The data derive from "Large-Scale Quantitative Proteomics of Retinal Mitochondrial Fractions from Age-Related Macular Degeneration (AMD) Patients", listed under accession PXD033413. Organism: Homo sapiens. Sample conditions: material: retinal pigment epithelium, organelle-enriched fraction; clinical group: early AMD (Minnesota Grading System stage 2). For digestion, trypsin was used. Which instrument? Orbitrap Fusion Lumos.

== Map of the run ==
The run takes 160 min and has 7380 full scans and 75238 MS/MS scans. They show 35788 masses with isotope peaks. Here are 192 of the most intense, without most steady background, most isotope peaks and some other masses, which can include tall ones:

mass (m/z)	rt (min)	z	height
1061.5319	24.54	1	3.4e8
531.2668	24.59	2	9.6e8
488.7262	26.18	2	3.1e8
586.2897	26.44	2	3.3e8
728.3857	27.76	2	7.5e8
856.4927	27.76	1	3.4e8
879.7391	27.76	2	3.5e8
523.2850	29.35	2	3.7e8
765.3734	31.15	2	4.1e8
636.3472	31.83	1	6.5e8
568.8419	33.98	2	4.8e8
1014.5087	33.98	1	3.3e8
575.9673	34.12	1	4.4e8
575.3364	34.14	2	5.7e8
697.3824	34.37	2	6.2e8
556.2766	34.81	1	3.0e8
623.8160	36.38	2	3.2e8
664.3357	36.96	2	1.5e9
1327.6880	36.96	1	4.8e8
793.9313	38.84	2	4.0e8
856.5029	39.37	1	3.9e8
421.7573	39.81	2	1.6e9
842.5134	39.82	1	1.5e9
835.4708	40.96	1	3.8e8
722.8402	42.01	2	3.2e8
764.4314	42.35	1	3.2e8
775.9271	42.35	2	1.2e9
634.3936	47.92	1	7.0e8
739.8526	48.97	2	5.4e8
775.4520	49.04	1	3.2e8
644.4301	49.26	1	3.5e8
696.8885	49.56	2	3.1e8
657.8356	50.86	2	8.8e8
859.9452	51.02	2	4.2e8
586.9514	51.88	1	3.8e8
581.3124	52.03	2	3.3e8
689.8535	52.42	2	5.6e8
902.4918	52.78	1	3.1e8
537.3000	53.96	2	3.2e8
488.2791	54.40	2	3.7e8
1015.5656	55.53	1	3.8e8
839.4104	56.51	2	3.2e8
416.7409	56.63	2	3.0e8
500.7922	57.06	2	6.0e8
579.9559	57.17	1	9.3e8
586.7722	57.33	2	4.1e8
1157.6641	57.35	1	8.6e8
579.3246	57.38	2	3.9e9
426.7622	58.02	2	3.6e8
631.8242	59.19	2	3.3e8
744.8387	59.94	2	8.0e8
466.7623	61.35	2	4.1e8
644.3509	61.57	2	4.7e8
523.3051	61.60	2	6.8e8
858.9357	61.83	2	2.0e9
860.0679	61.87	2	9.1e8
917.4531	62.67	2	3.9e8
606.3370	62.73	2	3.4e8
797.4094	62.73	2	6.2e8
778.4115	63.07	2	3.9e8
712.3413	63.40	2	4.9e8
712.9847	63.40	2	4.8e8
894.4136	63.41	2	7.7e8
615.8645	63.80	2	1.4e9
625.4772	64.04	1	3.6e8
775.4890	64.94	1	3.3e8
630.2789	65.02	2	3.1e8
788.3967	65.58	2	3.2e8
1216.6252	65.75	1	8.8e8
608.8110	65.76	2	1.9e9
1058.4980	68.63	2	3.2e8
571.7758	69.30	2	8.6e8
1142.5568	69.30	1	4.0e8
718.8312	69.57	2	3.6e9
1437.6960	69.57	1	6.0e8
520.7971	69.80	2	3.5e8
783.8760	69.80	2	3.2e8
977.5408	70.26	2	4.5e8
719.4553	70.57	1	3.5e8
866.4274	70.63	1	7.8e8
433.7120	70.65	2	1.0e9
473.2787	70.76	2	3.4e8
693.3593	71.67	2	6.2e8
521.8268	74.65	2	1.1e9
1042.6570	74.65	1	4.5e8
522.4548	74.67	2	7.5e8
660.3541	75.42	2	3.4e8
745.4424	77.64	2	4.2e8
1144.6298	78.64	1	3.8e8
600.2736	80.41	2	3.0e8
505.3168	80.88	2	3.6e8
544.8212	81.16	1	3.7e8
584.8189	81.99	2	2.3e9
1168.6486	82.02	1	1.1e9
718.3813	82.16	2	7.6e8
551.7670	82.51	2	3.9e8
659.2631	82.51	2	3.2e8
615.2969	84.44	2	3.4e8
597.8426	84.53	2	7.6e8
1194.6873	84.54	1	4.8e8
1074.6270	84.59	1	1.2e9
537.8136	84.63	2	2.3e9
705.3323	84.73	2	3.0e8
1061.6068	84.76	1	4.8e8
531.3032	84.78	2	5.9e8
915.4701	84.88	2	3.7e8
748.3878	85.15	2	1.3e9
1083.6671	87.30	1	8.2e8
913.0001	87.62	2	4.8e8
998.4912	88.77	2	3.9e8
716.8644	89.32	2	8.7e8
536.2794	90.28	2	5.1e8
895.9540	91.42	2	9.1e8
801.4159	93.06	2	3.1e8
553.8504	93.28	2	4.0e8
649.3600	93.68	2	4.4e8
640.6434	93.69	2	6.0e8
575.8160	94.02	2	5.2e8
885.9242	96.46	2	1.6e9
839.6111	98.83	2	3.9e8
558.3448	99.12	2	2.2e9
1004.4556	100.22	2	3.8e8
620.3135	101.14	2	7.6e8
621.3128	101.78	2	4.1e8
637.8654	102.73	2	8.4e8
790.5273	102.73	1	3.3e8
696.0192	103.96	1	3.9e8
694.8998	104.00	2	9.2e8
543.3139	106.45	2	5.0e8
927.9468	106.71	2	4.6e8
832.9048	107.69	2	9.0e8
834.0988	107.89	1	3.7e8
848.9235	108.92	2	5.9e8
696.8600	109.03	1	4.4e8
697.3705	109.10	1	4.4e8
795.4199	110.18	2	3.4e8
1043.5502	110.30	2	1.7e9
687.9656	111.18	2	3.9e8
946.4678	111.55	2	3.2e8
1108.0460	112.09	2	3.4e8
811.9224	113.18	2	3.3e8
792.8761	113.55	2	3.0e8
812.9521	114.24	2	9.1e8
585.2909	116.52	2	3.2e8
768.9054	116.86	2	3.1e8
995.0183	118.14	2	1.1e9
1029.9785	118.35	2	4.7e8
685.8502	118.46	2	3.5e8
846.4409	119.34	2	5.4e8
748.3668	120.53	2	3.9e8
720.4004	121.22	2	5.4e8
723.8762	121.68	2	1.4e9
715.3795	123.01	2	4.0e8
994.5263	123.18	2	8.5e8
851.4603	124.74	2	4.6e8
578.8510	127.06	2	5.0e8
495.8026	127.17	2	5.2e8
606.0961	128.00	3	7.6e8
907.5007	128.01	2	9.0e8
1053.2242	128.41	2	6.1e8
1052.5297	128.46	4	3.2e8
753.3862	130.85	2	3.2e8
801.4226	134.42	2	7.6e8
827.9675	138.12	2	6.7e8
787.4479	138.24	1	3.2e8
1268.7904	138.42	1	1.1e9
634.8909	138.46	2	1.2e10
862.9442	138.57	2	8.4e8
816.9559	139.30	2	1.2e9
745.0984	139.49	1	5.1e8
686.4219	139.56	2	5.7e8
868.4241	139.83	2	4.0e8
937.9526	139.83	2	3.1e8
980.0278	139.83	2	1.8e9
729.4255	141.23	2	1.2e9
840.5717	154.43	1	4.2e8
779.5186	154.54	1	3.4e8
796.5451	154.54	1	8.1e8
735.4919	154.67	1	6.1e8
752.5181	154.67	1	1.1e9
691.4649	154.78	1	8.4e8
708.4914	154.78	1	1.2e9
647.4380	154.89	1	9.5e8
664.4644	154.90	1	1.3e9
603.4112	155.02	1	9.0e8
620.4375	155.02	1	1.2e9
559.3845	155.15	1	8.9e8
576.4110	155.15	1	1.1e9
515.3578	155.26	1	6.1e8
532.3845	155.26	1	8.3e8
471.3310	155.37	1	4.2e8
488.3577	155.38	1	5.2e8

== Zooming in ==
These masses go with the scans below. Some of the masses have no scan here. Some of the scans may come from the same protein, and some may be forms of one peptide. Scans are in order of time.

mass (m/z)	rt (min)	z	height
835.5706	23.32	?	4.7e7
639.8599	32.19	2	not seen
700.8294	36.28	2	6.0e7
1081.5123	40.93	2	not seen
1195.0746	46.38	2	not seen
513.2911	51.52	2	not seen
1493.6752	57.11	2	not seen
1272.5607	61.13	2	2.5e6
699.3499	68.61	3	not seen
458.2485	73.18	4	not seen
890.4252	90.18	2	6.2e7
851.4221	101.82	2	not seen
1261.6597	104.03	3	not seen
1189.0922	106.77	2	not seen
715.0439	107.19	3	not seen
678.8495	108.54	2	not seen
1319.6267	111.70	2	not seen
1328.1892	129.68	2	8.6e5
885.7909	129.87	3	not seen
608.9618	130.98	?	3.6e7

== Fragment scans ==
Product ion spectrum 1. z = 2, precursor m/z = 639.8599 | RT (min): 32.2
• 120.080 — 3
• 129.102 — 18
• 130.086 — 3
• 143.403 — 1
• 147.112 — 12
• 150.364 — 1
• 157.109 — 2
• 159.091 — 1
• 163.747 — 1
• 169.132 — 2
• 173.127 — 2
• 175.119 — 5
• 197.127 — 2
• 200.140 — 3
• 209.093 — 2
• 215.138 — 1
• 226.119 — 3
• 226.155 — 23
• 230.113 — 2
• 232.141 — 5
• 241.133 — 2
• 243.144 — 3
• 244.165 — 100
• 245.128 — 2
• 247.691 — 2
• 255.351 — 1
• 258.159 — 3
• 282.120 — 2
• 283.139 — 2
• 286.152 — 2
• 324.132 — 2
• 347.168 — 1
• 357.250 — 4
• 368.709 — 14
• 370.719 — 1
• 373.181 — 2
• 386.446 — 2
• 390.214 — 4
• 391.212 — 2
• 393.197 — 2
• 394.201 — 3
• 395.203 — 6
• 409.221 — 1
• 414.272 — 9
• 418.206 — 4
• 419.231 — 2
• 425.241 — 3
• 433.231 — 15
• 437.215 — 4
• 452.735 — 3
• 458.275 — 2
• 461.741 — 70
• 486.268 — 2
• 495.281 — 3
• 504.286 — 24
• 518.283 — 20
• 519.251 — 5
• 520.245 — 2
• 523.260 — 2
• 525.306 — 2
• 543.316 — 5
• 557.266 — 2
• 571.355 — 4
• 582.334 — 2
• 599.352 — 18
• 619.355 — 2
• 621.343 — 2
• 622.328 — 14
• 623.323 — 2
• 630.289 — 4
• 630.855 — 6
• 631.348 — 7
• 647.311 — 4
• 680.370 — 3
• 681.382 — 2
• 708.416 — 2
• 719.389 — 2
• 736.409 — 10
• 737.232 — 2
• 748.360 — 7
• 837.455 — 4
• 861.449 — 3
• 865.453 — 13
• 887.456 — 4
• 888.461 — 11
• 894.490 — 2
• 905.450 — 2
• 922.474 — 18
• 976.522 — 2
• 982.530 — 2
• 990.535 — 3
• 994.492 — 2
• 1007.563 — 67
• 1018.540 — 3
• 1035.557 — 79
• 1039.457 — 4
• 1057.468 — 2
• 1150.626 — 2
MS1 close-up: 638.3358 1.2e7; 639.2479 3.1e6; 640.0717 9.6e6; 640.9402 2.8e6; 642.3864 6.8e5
Best hit: RESLLHEGLPK (0.99)
Protein: Bestrophin-1 (BEST1, O76090)
Ion assignments: 129.102 y1-H2O; 130.086 y1-NH3; 147.112 y1; 226.155 y2-H2O; 244.165 y2; 258.159 a2; 286.152 b2; 324.132 HEG internal; 357.250 y3; 368.709 b6++; 373.181 b3; 414.272 y4; 433.231 b7++; 437.215 LHEG internal; 452.735 b8-H2O++; 458.275 a4; 461.741 b8++; 486.268 b4; 518.283 b9++; 525.306 y5-H2O; 543.316 y5; 571.355 a5; 599.352 b5; 630.855 p-H2O++; 631.348 p-NH3++; 680.370 y6; 708.416 a6; 719.389 b6-NH3; 736.409 b6; 837.455 a7; 865.453 b7; 905.450 b8-NH3; 922.474 b8; 1007.563 a9; 1018.540 b9-NH3; 1035.557 b9

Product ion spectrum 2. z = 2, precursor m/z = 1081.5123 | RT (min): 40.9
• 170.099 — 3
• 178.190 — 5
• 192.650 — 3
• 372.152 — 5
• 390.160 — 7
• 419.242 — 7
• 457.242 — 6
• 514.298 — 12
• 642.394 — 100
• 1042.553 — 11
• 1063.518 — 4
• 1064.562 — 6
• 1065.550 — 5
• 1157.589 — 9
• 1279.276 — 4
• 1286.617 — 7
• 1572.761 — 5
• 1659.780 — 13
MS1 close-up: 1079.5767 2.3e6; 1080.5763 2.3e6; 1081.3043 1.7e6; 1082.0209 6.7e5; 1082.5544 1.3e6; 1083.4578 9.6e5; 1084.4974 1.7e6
Best hit: TSNSLSGTQEDGLDDPRLEK (0.90)
Protein: Alpha-2-macroglobulin receptor-associated protein (LRPAP1, P30533)
Ion assignments: 372.152 b4-H2O; 390.160 b4; 642.394 y5; 1042.553 y9; 1157.589 y10; 1286.617 y11; 1572.761 y14; 1659.780 y15

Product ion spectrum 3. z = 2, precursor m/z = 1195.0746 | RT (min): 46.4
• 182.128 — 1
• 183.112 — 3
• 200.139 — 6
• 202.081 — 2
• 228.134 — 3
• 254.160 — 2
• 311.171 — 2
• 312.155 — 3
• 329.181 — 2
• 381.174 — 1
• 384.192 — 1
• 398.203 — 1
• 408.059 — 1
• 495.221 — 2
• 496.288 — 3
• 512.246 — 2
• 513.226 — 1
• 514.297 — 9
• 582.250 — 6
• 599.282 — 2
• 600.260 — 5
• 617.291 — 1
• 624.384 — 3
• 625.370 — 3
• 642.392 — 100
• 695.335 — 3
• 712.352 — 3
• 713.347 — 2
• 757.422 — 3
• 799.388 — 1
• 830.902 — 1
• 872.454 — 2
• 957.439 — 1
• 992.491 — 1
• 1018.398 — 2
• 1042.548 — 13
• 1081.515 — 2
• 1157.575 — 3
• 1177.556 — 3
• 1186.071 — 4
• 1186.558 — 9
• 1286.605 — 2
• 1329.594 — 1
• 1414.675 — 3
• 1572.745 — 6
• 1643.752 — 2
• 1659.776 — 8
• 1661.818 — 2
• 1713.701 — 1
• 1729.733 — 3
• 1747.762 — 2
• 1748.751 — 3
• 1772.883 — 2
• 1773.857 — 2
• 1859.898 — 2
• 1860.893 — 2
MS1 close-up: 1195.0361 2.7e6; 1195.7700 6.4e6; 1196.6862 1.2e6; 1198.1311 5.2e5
Compared with scan 2, this peptide measures about 227.12 Da heavier. Shared peaks include that scan's y5, y9, y10, y11, y14 and y15. Shifted by that mass: scan 2's b4 to 617.291 (b6 here).
Best hit: QVTSNSLSGTQEDGLDDPRLEK (0.99)
Protein: Alpha-2-macroglobulin receptor-associated protein (LRPAP1, P30533)
Ion assignments: 200.139 a2; 202.081 SN internal; 228.134 b2; 254.160 PR internal; 311.171 b3-H2O; 312.155 b3-NH3; 329.181 b3; 398.203 b4-H2O; 496.288 PRLE internal; 512.246 b5-H2O; 513.226 b5-NH3; 599.282 b6-H2O; 600.260 b6-NH3; 617.291 b6; 624.384 y5-H2O; 625.370 y5-NH3; 642.392 y5; 712.352 b7-H2O; 713.347 b7-NH3; 757.422 y6; 799.388 b8-H2O; 872.454 y7; 1042.548 y9; 1081.515 y20++; 1157.575 y10; 1186.071 p-H2O++; 1186.558 p-NH3++; 1286.605 y11; 1329.594 b13-H2O; 1414.675 y12; 1572.745 y14; 1659.776 y15; 1729.733 b17-H2O; 1747.762 b17; 1748.751 b17 isotope; 1772.883 y16; 1859.898 y17; 1860.893 y17 isotope

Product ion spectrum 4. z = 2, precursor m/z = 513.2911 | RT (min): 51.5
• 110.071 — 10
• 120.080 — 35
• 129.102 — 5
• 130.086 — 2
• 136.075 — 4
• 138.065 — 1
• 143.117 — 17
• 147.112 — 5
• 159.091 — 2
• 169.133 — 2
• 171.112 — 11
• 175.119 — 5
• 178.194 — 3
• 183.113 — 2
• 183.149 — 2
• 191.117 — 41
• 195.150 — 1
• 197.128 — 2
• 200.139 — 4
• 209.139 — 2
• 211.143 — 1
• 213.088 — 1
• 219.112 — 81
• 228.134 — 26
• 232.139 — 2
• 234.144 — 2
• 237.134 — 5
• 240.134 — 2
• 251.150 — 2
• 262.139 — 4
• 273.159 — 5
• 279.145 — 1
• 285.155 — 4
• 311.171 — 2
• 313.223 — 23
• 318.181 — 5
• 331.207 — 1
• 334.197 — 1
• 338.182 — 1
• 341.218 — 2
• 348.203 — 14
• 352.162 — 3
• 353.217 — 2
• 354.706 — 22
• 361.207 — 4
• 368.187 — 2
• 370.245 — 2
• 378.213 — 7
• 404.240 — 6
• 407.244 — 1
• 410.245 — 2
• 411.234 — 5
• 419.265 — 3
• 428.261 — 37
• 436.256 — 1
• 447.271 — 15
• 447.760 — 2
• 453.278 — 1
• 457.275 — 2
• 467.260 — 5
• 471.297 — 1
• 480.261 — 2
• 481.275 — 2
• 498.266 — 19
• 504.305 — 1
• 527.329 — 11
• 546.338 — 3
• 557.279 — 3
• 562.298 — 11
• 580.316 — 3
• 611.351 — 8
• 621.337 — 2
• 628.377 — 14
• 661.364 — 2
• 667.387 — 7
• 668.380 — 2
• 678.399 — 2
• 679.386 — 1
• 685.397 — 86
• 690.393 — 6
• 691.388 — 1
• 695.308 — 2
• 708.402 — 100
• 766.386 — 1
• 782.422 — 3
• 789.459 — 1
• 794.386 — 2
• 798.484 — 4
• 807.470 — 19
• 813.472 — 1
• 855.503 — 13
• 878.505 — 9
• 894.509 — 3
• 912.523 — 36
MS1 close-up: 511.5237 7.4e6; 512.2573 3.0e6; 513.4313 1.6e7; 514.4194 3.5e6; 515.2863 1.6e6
Best hit: FAVPLHVDK (0.99)
Protein: Beta,beta-carotene 15,15'-dioxygenase (BCO1, Q9HAY6)
Ion assignments: 110.071 immonium H; 120.080 immonium F; 129.102 y1-H2O; 130.086 y1-NH3; 143.117 AV-CO internal; 147.112 y1; 169.133 VP-CO internal; 171.112 AV internal; 183.149 PL-CO internal; 191.117 a2; 197.128 VP internal; 209.139 HV-CO internal; 211.143 PL internal; 219.112 b2; 237.134 HV internal; 251.150 LH internal; 262.139 y2; 318.181 b3; 348.203 PLH internal; 352.162 HVD internal; 354.706 y6++; 361.207 y3; 404.240 y7++; 447.271 VPLH internal; 498.266 y4; 562.298 PLHVD internal; 611.351 y5; 690.393 y6-H2O; 708.402 y6; 789.459 y7-H2O; 807.470 y7; 878.505 y8

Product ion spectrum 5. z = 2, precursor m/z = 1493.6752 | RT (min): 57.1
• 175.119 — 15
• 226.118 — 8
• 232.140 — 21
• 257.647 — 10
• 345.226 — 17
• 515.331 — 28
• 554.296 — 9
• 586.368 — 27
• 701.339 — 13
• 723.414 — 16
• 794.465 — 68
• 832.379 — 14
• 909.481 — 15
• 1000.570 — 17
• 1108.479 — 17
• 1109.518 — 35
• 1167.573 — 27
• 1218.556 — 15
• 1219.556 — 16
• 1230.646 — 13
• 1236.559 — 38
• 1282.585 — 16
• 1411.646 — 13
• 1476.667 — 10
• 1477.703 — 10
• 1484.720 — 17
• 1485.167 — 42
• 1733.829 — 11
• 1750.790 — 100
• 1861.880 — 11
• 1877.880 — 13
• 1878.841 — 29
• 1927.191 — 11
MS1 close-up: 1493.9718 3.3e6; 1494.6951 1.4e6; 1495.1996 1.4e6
Best hit: SLNKEEMEFQPNQEDEEDAHAGIIGR (0.99)
Protein: Bestrophin-1 (BEST1, O76090)
Ion assignments: 175.119 y1; 226.118 QP internal; 232.140 y2; 345.226 y3; 515.331 y5; 554.296 b5-H2O; 586.368 y6; 701.339 b6; 723.414 y7; 794.465 y8; 832.379 b7; 909.481 y9; 1108.479 b9; 1167.573 y11; 1218.556 b10-H2O; 1219.556 b10-H2O isotope; 1236.559 b10; 1282.585 y12; 1411.646 y13; 1485.167 p-NH3++; 1750.790 y16; 1878.841 y17

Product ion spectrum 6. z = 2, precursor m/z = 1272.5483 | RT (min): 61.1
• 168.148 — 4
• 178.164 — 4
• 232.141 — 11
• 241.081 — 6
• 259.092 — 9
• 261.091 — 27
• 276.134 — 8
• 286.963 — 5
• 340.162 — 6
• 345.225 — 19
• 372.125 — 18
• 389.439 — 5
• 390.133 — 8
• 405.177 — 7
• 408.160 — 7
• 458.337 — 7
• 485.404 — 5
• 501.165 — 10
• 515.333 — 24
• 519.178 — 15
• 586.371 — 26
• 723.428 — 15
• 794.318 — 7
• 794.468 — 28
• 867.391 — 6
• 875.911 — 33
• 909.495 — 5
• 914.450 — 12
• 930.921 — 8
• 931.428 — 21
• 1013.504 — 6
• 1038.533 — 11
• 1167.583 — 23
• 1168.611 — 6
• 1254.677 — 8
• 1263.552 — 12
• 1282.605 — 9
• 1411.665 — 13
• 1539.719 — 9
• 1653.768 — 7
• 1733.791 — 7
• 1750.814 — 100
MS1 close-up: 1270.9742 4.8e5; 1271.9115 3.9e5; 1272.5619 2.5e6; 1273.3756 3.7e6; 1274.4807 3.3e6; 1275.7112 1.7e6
Against scan 5, the neutral mass is about 442.25 Da lighter. Recurring here: that scan's y6, y7, y8, y9, y11, y12, y13 and y16. Moved by the same mass: scan 5's b6 to 259.092 (b2 here), b7 to 390.133 (b3 here), b10 to 794.318 (b6 here).
Best hit: EEMEFQPNQEDEEDAHAGIIGR (0.99)
Protein: Bestrophin-1 (BEST1, O76090)
Ion assignments: 232.141 y2; 241.081 b2-H2O; 259.092 b2; 261.091 EM internal; 276.134 FQ internal; 340.162 QPN internal; 345.225 y3; 372.125 b3-H2O; 390.133 b3; 405.177 EFQ internal; 408.160 MEF internal; 501.165 b4-H2O; 515.333 y5; 519.178 b4; 586.371 y6; 723.428 y7; 794.318 b6; 794.468 y8; 867.391 y16-NH3++; 875.911 y16++; 909.495 y9; 930.921 y17-H2O++; 931.428 y17-NH3++; 1038.533 y10; 1167.583 y11; 1263.552 p-H2O++; 1282.605 y12; 1411.665 y13; 1539.719 y14; 1653.768 y15; 1733.791 y16-NH3; 1750.814 y16

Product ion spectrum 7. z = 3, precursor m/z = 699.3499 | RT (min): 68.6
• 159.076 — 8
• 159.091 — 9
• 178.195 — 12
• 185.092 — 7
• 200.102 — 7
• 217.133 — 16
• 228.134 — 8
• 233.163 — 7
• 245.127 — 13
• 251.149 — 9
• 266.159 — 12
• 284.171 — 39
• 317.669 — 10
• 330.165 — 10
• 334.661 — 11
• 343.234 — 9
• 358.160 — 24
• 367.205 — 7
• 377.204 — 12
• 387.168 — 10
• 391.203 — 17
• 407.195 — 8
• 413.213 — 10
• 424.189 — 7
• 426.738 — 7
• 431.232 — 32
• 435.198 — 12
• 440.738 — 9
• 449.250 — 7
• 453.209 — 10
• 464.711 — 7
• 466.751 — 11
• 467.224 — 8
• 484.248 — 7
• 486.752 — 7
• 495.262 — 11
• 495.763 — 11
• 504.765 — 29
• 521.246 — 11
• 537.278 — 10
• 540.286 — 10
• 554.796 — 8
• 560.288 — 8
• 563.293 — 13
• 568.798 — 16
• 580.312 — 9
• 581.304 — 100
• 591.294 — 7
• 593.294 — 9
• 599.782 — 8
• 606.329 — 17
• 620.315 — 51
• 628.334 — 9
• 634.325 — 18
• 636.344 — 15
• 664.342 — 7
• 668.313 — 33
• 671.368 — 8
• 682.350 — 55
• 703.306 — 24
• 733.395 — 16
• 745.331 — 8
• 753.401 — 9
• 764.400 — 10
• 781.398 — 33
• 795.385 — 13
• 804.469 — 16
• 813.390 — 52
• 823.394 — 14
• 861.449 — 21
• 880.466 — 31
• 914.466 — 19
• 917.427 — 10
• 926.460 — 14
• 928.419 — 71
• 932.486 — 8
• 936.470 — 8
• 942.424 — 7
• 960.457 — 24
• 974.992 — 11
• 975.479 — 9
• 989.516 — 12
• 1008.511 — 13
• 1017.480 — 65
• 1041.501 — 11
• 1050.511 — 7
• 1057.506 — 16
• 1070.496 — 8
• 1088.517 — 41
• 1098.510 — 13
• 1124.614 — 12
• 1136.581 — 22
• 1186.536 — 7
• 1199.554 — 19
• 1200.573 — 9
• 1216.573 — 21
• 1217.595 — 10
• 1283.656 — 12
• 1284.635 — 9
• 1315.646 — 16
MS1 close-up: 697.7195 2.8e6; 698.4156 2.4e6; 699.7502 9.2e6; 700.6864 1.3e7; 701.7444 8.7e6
Best hit: FPSAQHLVQAGFMTPAEHK (0.99)
Protein: Bestrophin-1 (BEST1, O76090)
Ion assignments: 159.076 SA internal; 185.092 PS internal; 200.102 AQ internal; 217.133 a2; 228.134 VQ internal; 245.127 b2; 251.149 HL internal; 266.159 y2-H2O; 284.171 y2; 334.661 b6++; 391.203 b7++; 407.195 y7++; 413.213 y3; 435.198 PAEH internal; 440.738 b8++; 467.224 y4-NH3; 484.248 y4; 495.763 b9-H2O++; 504.765 b9++; 521.246 PSAQH internal; 540.286 b10++; 560.288 b11-NH3++; 563.293 y5-H2O; 568.798 b11++; 581.304 y5; 599.782 y11-H2O++; 634.325 PSAQHL internal; 664.342 y6-H2O; 668.313 b6; 682.350 y6; 753.401 a7; 781.398 b7; 795.385 y7-H2O; 813.390 y7; 880.466 b8; 926.460 y17++; 960.457 y8; 974.992 y18++; 975.479 b18++; 1017.480 y9; 1070.496 y10-H2O; 1088.517 y10; 1136.581 b11; 1199.554 y11-NH3; 1216.573 y11; 1283.656 b12; 1315.646 y12

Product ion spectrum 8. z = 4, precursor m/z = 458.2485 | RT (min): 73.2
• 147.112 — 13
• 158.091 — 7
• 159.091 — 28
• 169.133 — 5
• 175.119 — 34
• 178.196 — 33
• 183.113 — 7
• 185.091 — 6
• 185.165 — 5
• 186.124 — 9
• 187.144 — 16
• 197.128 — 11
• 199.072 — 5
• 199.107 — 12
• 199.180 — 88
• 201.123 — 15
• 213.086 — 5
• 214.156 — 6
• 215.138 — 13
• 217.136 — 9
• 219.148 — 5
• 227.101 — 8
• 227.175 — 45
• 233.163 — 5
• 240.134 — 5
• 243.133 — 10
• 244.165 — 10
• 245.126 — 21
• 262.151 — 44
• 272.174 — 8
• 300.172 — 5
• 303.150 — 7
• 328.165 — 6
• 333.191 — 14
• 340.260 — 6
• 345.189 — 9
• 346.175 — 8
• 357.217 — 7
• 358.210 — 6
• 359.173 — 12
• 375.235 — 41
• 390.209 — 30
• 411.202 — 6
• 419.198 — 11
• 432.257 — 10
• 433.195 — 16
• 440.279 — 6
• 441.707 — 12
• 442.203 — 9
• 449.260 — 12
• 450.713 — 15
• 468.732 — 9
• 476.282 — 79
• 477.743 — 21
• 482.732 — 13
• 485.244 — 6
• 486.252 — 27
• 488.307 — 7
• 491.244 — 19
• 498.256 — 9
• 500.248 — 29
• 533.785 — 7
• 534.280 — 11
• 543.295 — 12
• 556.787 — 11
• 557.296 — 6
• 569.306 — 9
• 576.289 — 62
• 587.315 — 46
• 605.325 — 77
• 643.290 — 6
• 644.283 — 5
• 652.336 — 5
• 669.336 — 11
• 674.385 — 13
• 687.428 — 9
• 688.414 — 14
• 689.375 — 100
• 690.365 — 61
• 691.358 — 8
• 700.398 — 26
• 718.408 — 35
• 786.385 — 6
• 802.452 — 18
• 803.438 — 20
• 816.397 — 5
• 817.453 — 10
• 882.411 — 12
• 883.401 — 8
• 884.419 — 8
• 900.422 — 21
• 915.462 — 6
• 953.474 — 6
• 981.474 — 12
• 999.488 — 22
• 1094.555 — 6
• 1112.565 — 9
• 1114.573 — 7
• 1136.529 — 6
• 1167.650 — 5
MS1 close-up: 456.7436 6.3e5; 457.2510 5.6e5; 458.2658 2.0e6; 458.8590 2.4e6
Best hit: EKVHEYNVLLETLSR (0.99)
Protein: Alpha-2-macroglobulin receptor-associated protein (LRPAP1, P30533)
Ion assignments: 158.091 y1-NH3; 175.119 y1; 240.134 b2-H2O; 245.126 y2-NH3; 262.151 y2; 357.217 b3; 358.210 y3-NH3; 375.235 y3; 441.707 b7-H2O++; 442.203 b7-NH3++; 450.713 b7++; 476.282 y4; 491.244 b8-H2O++; 500.248 b8++; 556.787 b9++; 587.315 y5-H2O; 605.325 y5; 669.336 b11-NH3++; 700.398 y6-H2O; 718.408 y6; 882.411 b7-H2O; 883.401 b7-NH3; 900.422 b7; 981.474 b8-H2O; 999.488 b8; 1094.555 b9-H2O; 1112.565 b9
Likely interfering peptide: LLLWSQR (2+), giving 227.175 b2; 340.260 b3; 390.209 y3; 576.289 y4; 689.375 y5; 802.452 y6

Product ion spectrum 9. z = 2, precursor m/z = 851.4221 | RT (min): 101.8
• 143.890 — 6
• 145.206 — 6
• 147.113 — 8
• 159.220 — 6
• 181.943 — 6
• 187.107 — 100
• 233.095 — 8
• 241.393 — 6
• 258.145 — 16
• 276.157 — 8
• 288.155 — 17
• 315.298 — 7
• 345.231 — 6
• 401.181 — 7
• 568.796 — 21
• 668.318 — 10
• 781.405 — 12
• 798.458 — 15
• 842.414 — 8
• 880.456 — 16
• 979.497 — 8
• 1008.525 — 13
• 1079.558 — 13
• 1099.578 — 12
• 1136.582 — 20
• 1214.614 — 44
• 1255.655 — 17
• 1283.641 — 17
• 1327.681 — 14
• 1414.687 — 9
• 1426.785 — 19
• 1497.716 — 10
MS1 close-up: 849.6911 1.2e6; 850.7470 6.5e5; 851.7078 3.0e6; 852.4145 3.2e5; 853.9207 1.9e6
Relative to scan 7, this peptide measures about 394.20 Da lighter. Recurring here: that scan's b6, b7, b8, b11, b11++ and b12. Moved by the same mass: that scan's y5 to 187.107 (y2 here), y6 to 288.155 (y3 here).
Best hit: FPSAQHLVQAGFMTPA (0.99)
Protein: Bestrophin-1 (BEST1, O76090)
Ion assignments: 187.107 y2; 233.095 MT internal; 288.155 y3; 401.181 y4-H2O; 568.796 b11++; 668.318 b6; 781.405 b7; 842.414 p-H2O++; 880.456 b8; 1008.525 b9; 1079.558 b10; 1136.582 b11; 1255.655 a12; 1283.641 b12; 1414.687 b13; 1497.716 b14-H2O

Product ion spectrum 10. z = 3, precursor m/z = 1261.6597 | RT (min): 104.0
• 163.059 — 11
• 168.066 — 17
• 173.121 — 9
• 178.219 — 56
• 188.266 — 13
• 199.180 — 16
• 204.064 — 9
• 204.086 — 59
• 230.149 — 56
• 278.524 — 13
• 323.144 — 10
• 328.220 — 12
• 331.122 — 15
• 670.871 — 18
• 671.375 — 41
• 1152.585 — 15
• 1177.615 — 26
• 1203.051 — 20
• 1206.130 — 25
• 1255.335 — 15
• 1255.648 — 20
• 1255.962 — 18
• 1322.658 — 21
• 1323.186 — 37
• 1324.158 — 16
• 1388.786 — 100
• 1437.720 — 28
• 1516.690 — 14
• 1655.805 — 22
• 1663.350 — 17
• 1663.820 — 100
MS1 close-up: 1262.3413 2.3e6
Best hit: none found

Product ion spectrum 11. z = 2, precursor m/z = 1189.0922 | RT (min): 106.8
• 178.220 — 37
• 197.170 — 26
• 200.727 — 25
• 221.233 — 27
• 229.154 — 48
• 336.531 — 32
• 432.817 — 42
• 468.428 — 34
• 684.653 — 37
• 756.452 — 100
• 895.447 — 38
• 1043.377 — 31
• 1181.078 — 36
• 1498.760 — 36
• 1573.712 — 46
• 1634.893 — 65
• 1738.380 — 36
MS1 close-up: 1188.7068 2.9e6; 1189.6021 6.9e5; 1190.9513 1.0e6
Best hit: unidentified

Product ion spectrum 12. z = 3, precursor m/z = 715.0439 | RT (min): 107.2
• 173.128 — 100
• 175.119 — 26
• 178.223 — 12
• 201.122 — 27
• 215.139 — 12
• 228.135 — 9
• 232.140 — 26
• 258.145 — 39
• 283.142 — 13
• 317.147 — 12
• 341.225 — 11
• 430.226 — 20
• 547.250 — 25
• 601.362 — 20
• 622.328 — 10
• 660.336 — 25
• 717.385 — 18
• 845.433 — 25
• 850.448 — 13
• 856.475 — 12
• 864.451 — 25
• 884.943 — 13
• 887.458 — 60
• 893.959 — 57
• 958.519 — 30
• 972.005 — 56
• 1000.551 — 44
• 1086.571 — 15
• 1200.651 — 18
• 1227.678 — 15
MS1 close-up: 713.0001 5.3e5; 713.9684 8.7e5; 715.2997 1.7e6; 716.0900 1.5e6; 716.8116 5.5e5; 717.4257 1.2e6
Best hit: SLGVSEELQNKLEDVVIDR (0.99)
Protein: Tyrosine-protein kinase Mer (MERTK, Q12866)
Ion assignments: 173.128 a2; 175.119 y1; 201.122 b2; 258.145 b3; 601.362 y5; 845.433 y7; 850.448 y14++; 884.943 y15-H2O++; 893.959 y15++; 958.519 y8; 972.005 y17++; 1200.651 y10

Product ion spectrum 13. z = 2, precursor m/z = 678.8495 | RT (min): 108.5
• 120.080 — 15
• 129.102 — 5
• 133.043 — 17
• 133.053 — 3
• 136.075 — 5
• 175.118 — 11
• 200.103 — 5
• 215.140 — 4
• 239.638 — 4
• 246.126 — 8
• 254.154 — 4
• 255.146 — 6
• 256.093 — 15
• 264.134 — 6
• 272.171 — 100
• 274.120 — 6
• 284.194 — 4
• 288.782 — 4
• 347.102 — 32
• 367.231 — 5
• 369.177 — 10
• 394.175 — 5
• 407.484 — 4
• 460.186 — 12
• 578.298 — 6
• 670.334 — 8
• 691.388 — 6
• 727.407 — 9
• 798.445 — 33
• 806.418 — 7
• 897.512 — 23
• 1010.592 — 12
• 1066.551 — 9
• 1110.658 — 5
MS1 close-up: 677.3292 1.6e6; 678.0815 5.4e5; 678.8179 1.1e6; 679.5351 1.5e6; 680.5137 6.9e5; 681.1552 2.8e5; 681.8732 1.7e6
Best hit: DAC[+57.0215]LVANILDPR (0.99)
Protein: Vacuolar protein sorting-associated protein 53 homolog (VPS53, Q5VIR6)
Ion assignments: 133.043 immonium C(cam); 175.118 y1; 246.126 C[+57.0215]L-CO internal; 255.146 y2-NH3; 272.171 y2; 274.120 C[+57.0215]L internal; 284.194 LVA internal; 347.102 b3; 460.186 b4; 670.334 p-NH3++; 727.407 y6; 798.445 y7; 897.512 y8; 1010.592 y9

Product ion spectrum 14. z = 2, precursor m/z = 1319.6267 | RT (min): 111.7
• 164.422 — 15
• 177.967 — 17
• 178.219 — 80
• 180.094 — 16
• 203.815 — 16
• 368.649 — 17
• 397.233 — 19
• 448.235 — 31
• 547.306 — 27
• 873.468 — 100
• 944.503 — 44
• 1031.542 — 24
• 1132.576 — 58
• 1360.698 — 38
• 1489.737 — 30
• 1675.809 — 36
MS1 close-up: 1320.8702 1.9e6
Best hit: YILNGGSEEWEDLTSAPSAAVTAEK (0.90)
Protein: Tyrosine-protein kinase Mer (MERTK, Q12866)
Ion assignments: 448.235 y4; 547.306 y5; 873.468 y9; 944.503 y10; 1031.542 y11; 1132.576 y12; 1360.698 y14; 1489.737 y15; 1675.809 y16

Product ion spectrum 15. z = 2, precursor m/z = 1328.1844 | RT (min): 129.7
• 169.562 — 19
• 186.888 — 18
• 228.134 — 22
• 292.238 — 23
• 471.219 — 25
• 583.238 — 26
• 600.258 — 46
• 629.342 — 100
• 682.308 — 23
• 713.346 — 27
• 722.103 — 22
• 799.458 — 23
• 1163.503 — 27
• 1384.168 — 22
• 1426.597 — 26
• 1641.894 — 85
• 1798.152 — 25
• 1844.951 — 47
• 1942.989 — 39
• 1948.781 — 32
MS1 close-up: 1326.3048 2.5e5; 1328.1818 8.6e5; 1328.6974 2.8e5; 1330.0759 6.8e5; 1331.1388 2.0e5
Best hit: INNEEIVSDPIYIEVQGLPHFTK (0.90)
Protein: Tyrosine-protein kinase Mer (MERTK, Q12866)
Ion assignments: 228.134 b2; 471.219 b4; 583.238 b5-NH3; 600.258 b5; 629.342 y5; 713.346 b6; 799.458 y7; 1641.894 y14; 1942.989 y17

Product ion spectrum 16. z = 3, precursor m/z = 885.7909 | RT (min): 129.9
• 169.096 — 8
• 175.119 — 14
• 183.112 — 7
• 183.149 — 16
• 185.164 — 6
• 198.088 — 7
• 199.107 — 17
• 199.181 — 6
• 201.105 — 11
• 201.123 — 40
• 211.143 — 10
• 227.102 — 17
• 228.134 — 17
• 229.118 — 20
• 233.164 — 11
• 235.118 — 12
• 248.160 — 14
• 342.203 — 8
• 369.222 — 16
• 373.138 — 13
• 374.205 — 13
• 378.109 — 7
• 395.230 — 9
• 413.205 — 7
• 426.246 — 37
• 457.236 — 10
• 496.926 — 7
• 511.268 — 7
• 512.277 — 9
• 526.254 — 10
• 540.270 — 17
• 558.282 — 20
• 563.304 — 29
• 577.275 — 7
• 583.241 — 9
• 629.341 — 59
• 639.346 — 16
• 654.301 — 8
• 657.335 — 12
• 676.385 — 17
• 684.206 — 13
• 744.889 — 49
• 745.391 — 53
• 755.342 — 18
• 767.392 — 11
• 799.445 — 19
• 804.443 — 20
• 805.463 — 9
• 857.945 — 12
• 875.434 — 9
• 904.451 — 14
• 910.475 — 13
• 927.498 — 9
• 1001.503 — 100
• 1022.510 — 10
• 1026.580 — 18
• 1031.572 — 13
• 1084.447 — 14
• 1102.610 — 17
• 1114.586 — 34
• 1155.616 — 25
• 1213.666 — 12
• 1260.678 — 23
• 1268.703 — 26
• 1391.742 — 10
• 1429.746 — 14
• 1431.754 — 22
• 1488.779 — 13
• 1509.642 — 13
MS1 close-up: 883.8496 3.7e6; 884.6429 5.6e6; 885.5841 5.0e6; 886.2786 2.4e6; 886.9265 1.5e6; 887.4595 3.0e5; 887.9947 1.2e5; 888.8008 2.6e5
Same neutral mass as scan 15, at another charge and at about the same time. The peaks in common include scan 15's b2, y5 and y7.
Best hit: INNEEIVSDPIYIEVQGLPHFTK (0.90)
Protein: Tyrosine-protein kinase Mer (MERTK, Q12866)
Ion assignments: 228.134 b2; 248.160 y2; 373.138 NEE internal; 374.205 PIY internal; 395.230 y3; 413.205 SDPI internal; 583.241 b5-NH3; 629.341 y5; 799.445 y7; 910.475 y8-NH3; 927.498 y8; 1026.580 y9; 1155.616 y10; 1268.703 y11; 1431.754 y12
Likely interfering peptide: DLLDTVLPHLYNETK (2+), giving 229.118 b2; 342.203 b3; 767.392 y6; 904.451 y7; 1001.503 y8; 1114.586 y9

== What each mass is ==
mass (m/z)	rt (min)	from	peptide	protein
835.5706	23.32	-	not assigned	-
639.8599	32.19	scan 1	RESLLHEGLPK	BEST1
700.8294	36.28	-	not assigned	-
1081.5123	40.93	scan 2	TSNSLSGTQEDGLDDPRLEK	LRPAP1
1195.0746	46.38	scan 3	QVTSNSLSGTQEDGLDDPRLEK	LRPAP1
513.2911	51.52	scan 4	FAVPLHVDK	BCO1
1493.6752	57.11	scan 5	SLNKEEMEFQPNQEDEEDAHAGIIGR	BEST1
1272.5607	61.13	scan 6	EEMEFQPNQEDEEDAHAGIIGR	BEST1
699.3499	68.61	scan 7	FPSAQHLVQAGFMTPAEHK	BEST1
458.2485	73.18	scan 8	EKVHEYNVLLETLSR	LRPAP1
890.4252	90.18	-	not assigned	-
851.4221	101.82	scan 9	FPSAQHLVQAGFMTPA	BEST1
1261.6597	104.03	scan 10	not assigned	-
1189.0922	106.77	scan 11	not assigned	-
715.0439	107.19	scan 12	SLGVSEELQNKLEDVVIDR	MERTK
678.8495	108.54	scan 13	DAC[+57.0215]LVANILDPR	VPS53
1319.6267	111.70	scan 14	YILNGGSEEWEDLTSAPSAAVTAEK	MERTK
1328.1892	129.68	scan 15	INNEEIVSDPIYIEVQGLPHFTK	MERTK
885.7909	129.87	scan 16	INNEEIVSDPIYIEVQGLPHFTK	MERTK
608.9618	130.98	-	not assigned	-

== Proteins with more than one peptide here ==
- Scans 1, 5, 6, 7 and 9: 5 peptides of Bestrophin-1 (BEST1, O76090). These scans cover residues 151-169, 367-392 and 417-427 of its 585 residues.
- Scans 2, 3 and 8: 3 peptides of Alpha-2-macroglobulin receptor-associated protein (LRPAP1, P30533). These scans cover residues 132-153 and 181-195 of its 357 residues.
- Scans 12, 14, 15 and 16: 3 peptides of Tyrosine-protein kinase Mer (MERTK, Q12866). These scans cover residues 179-201, 566-584 and 929-953 of its 999 residues.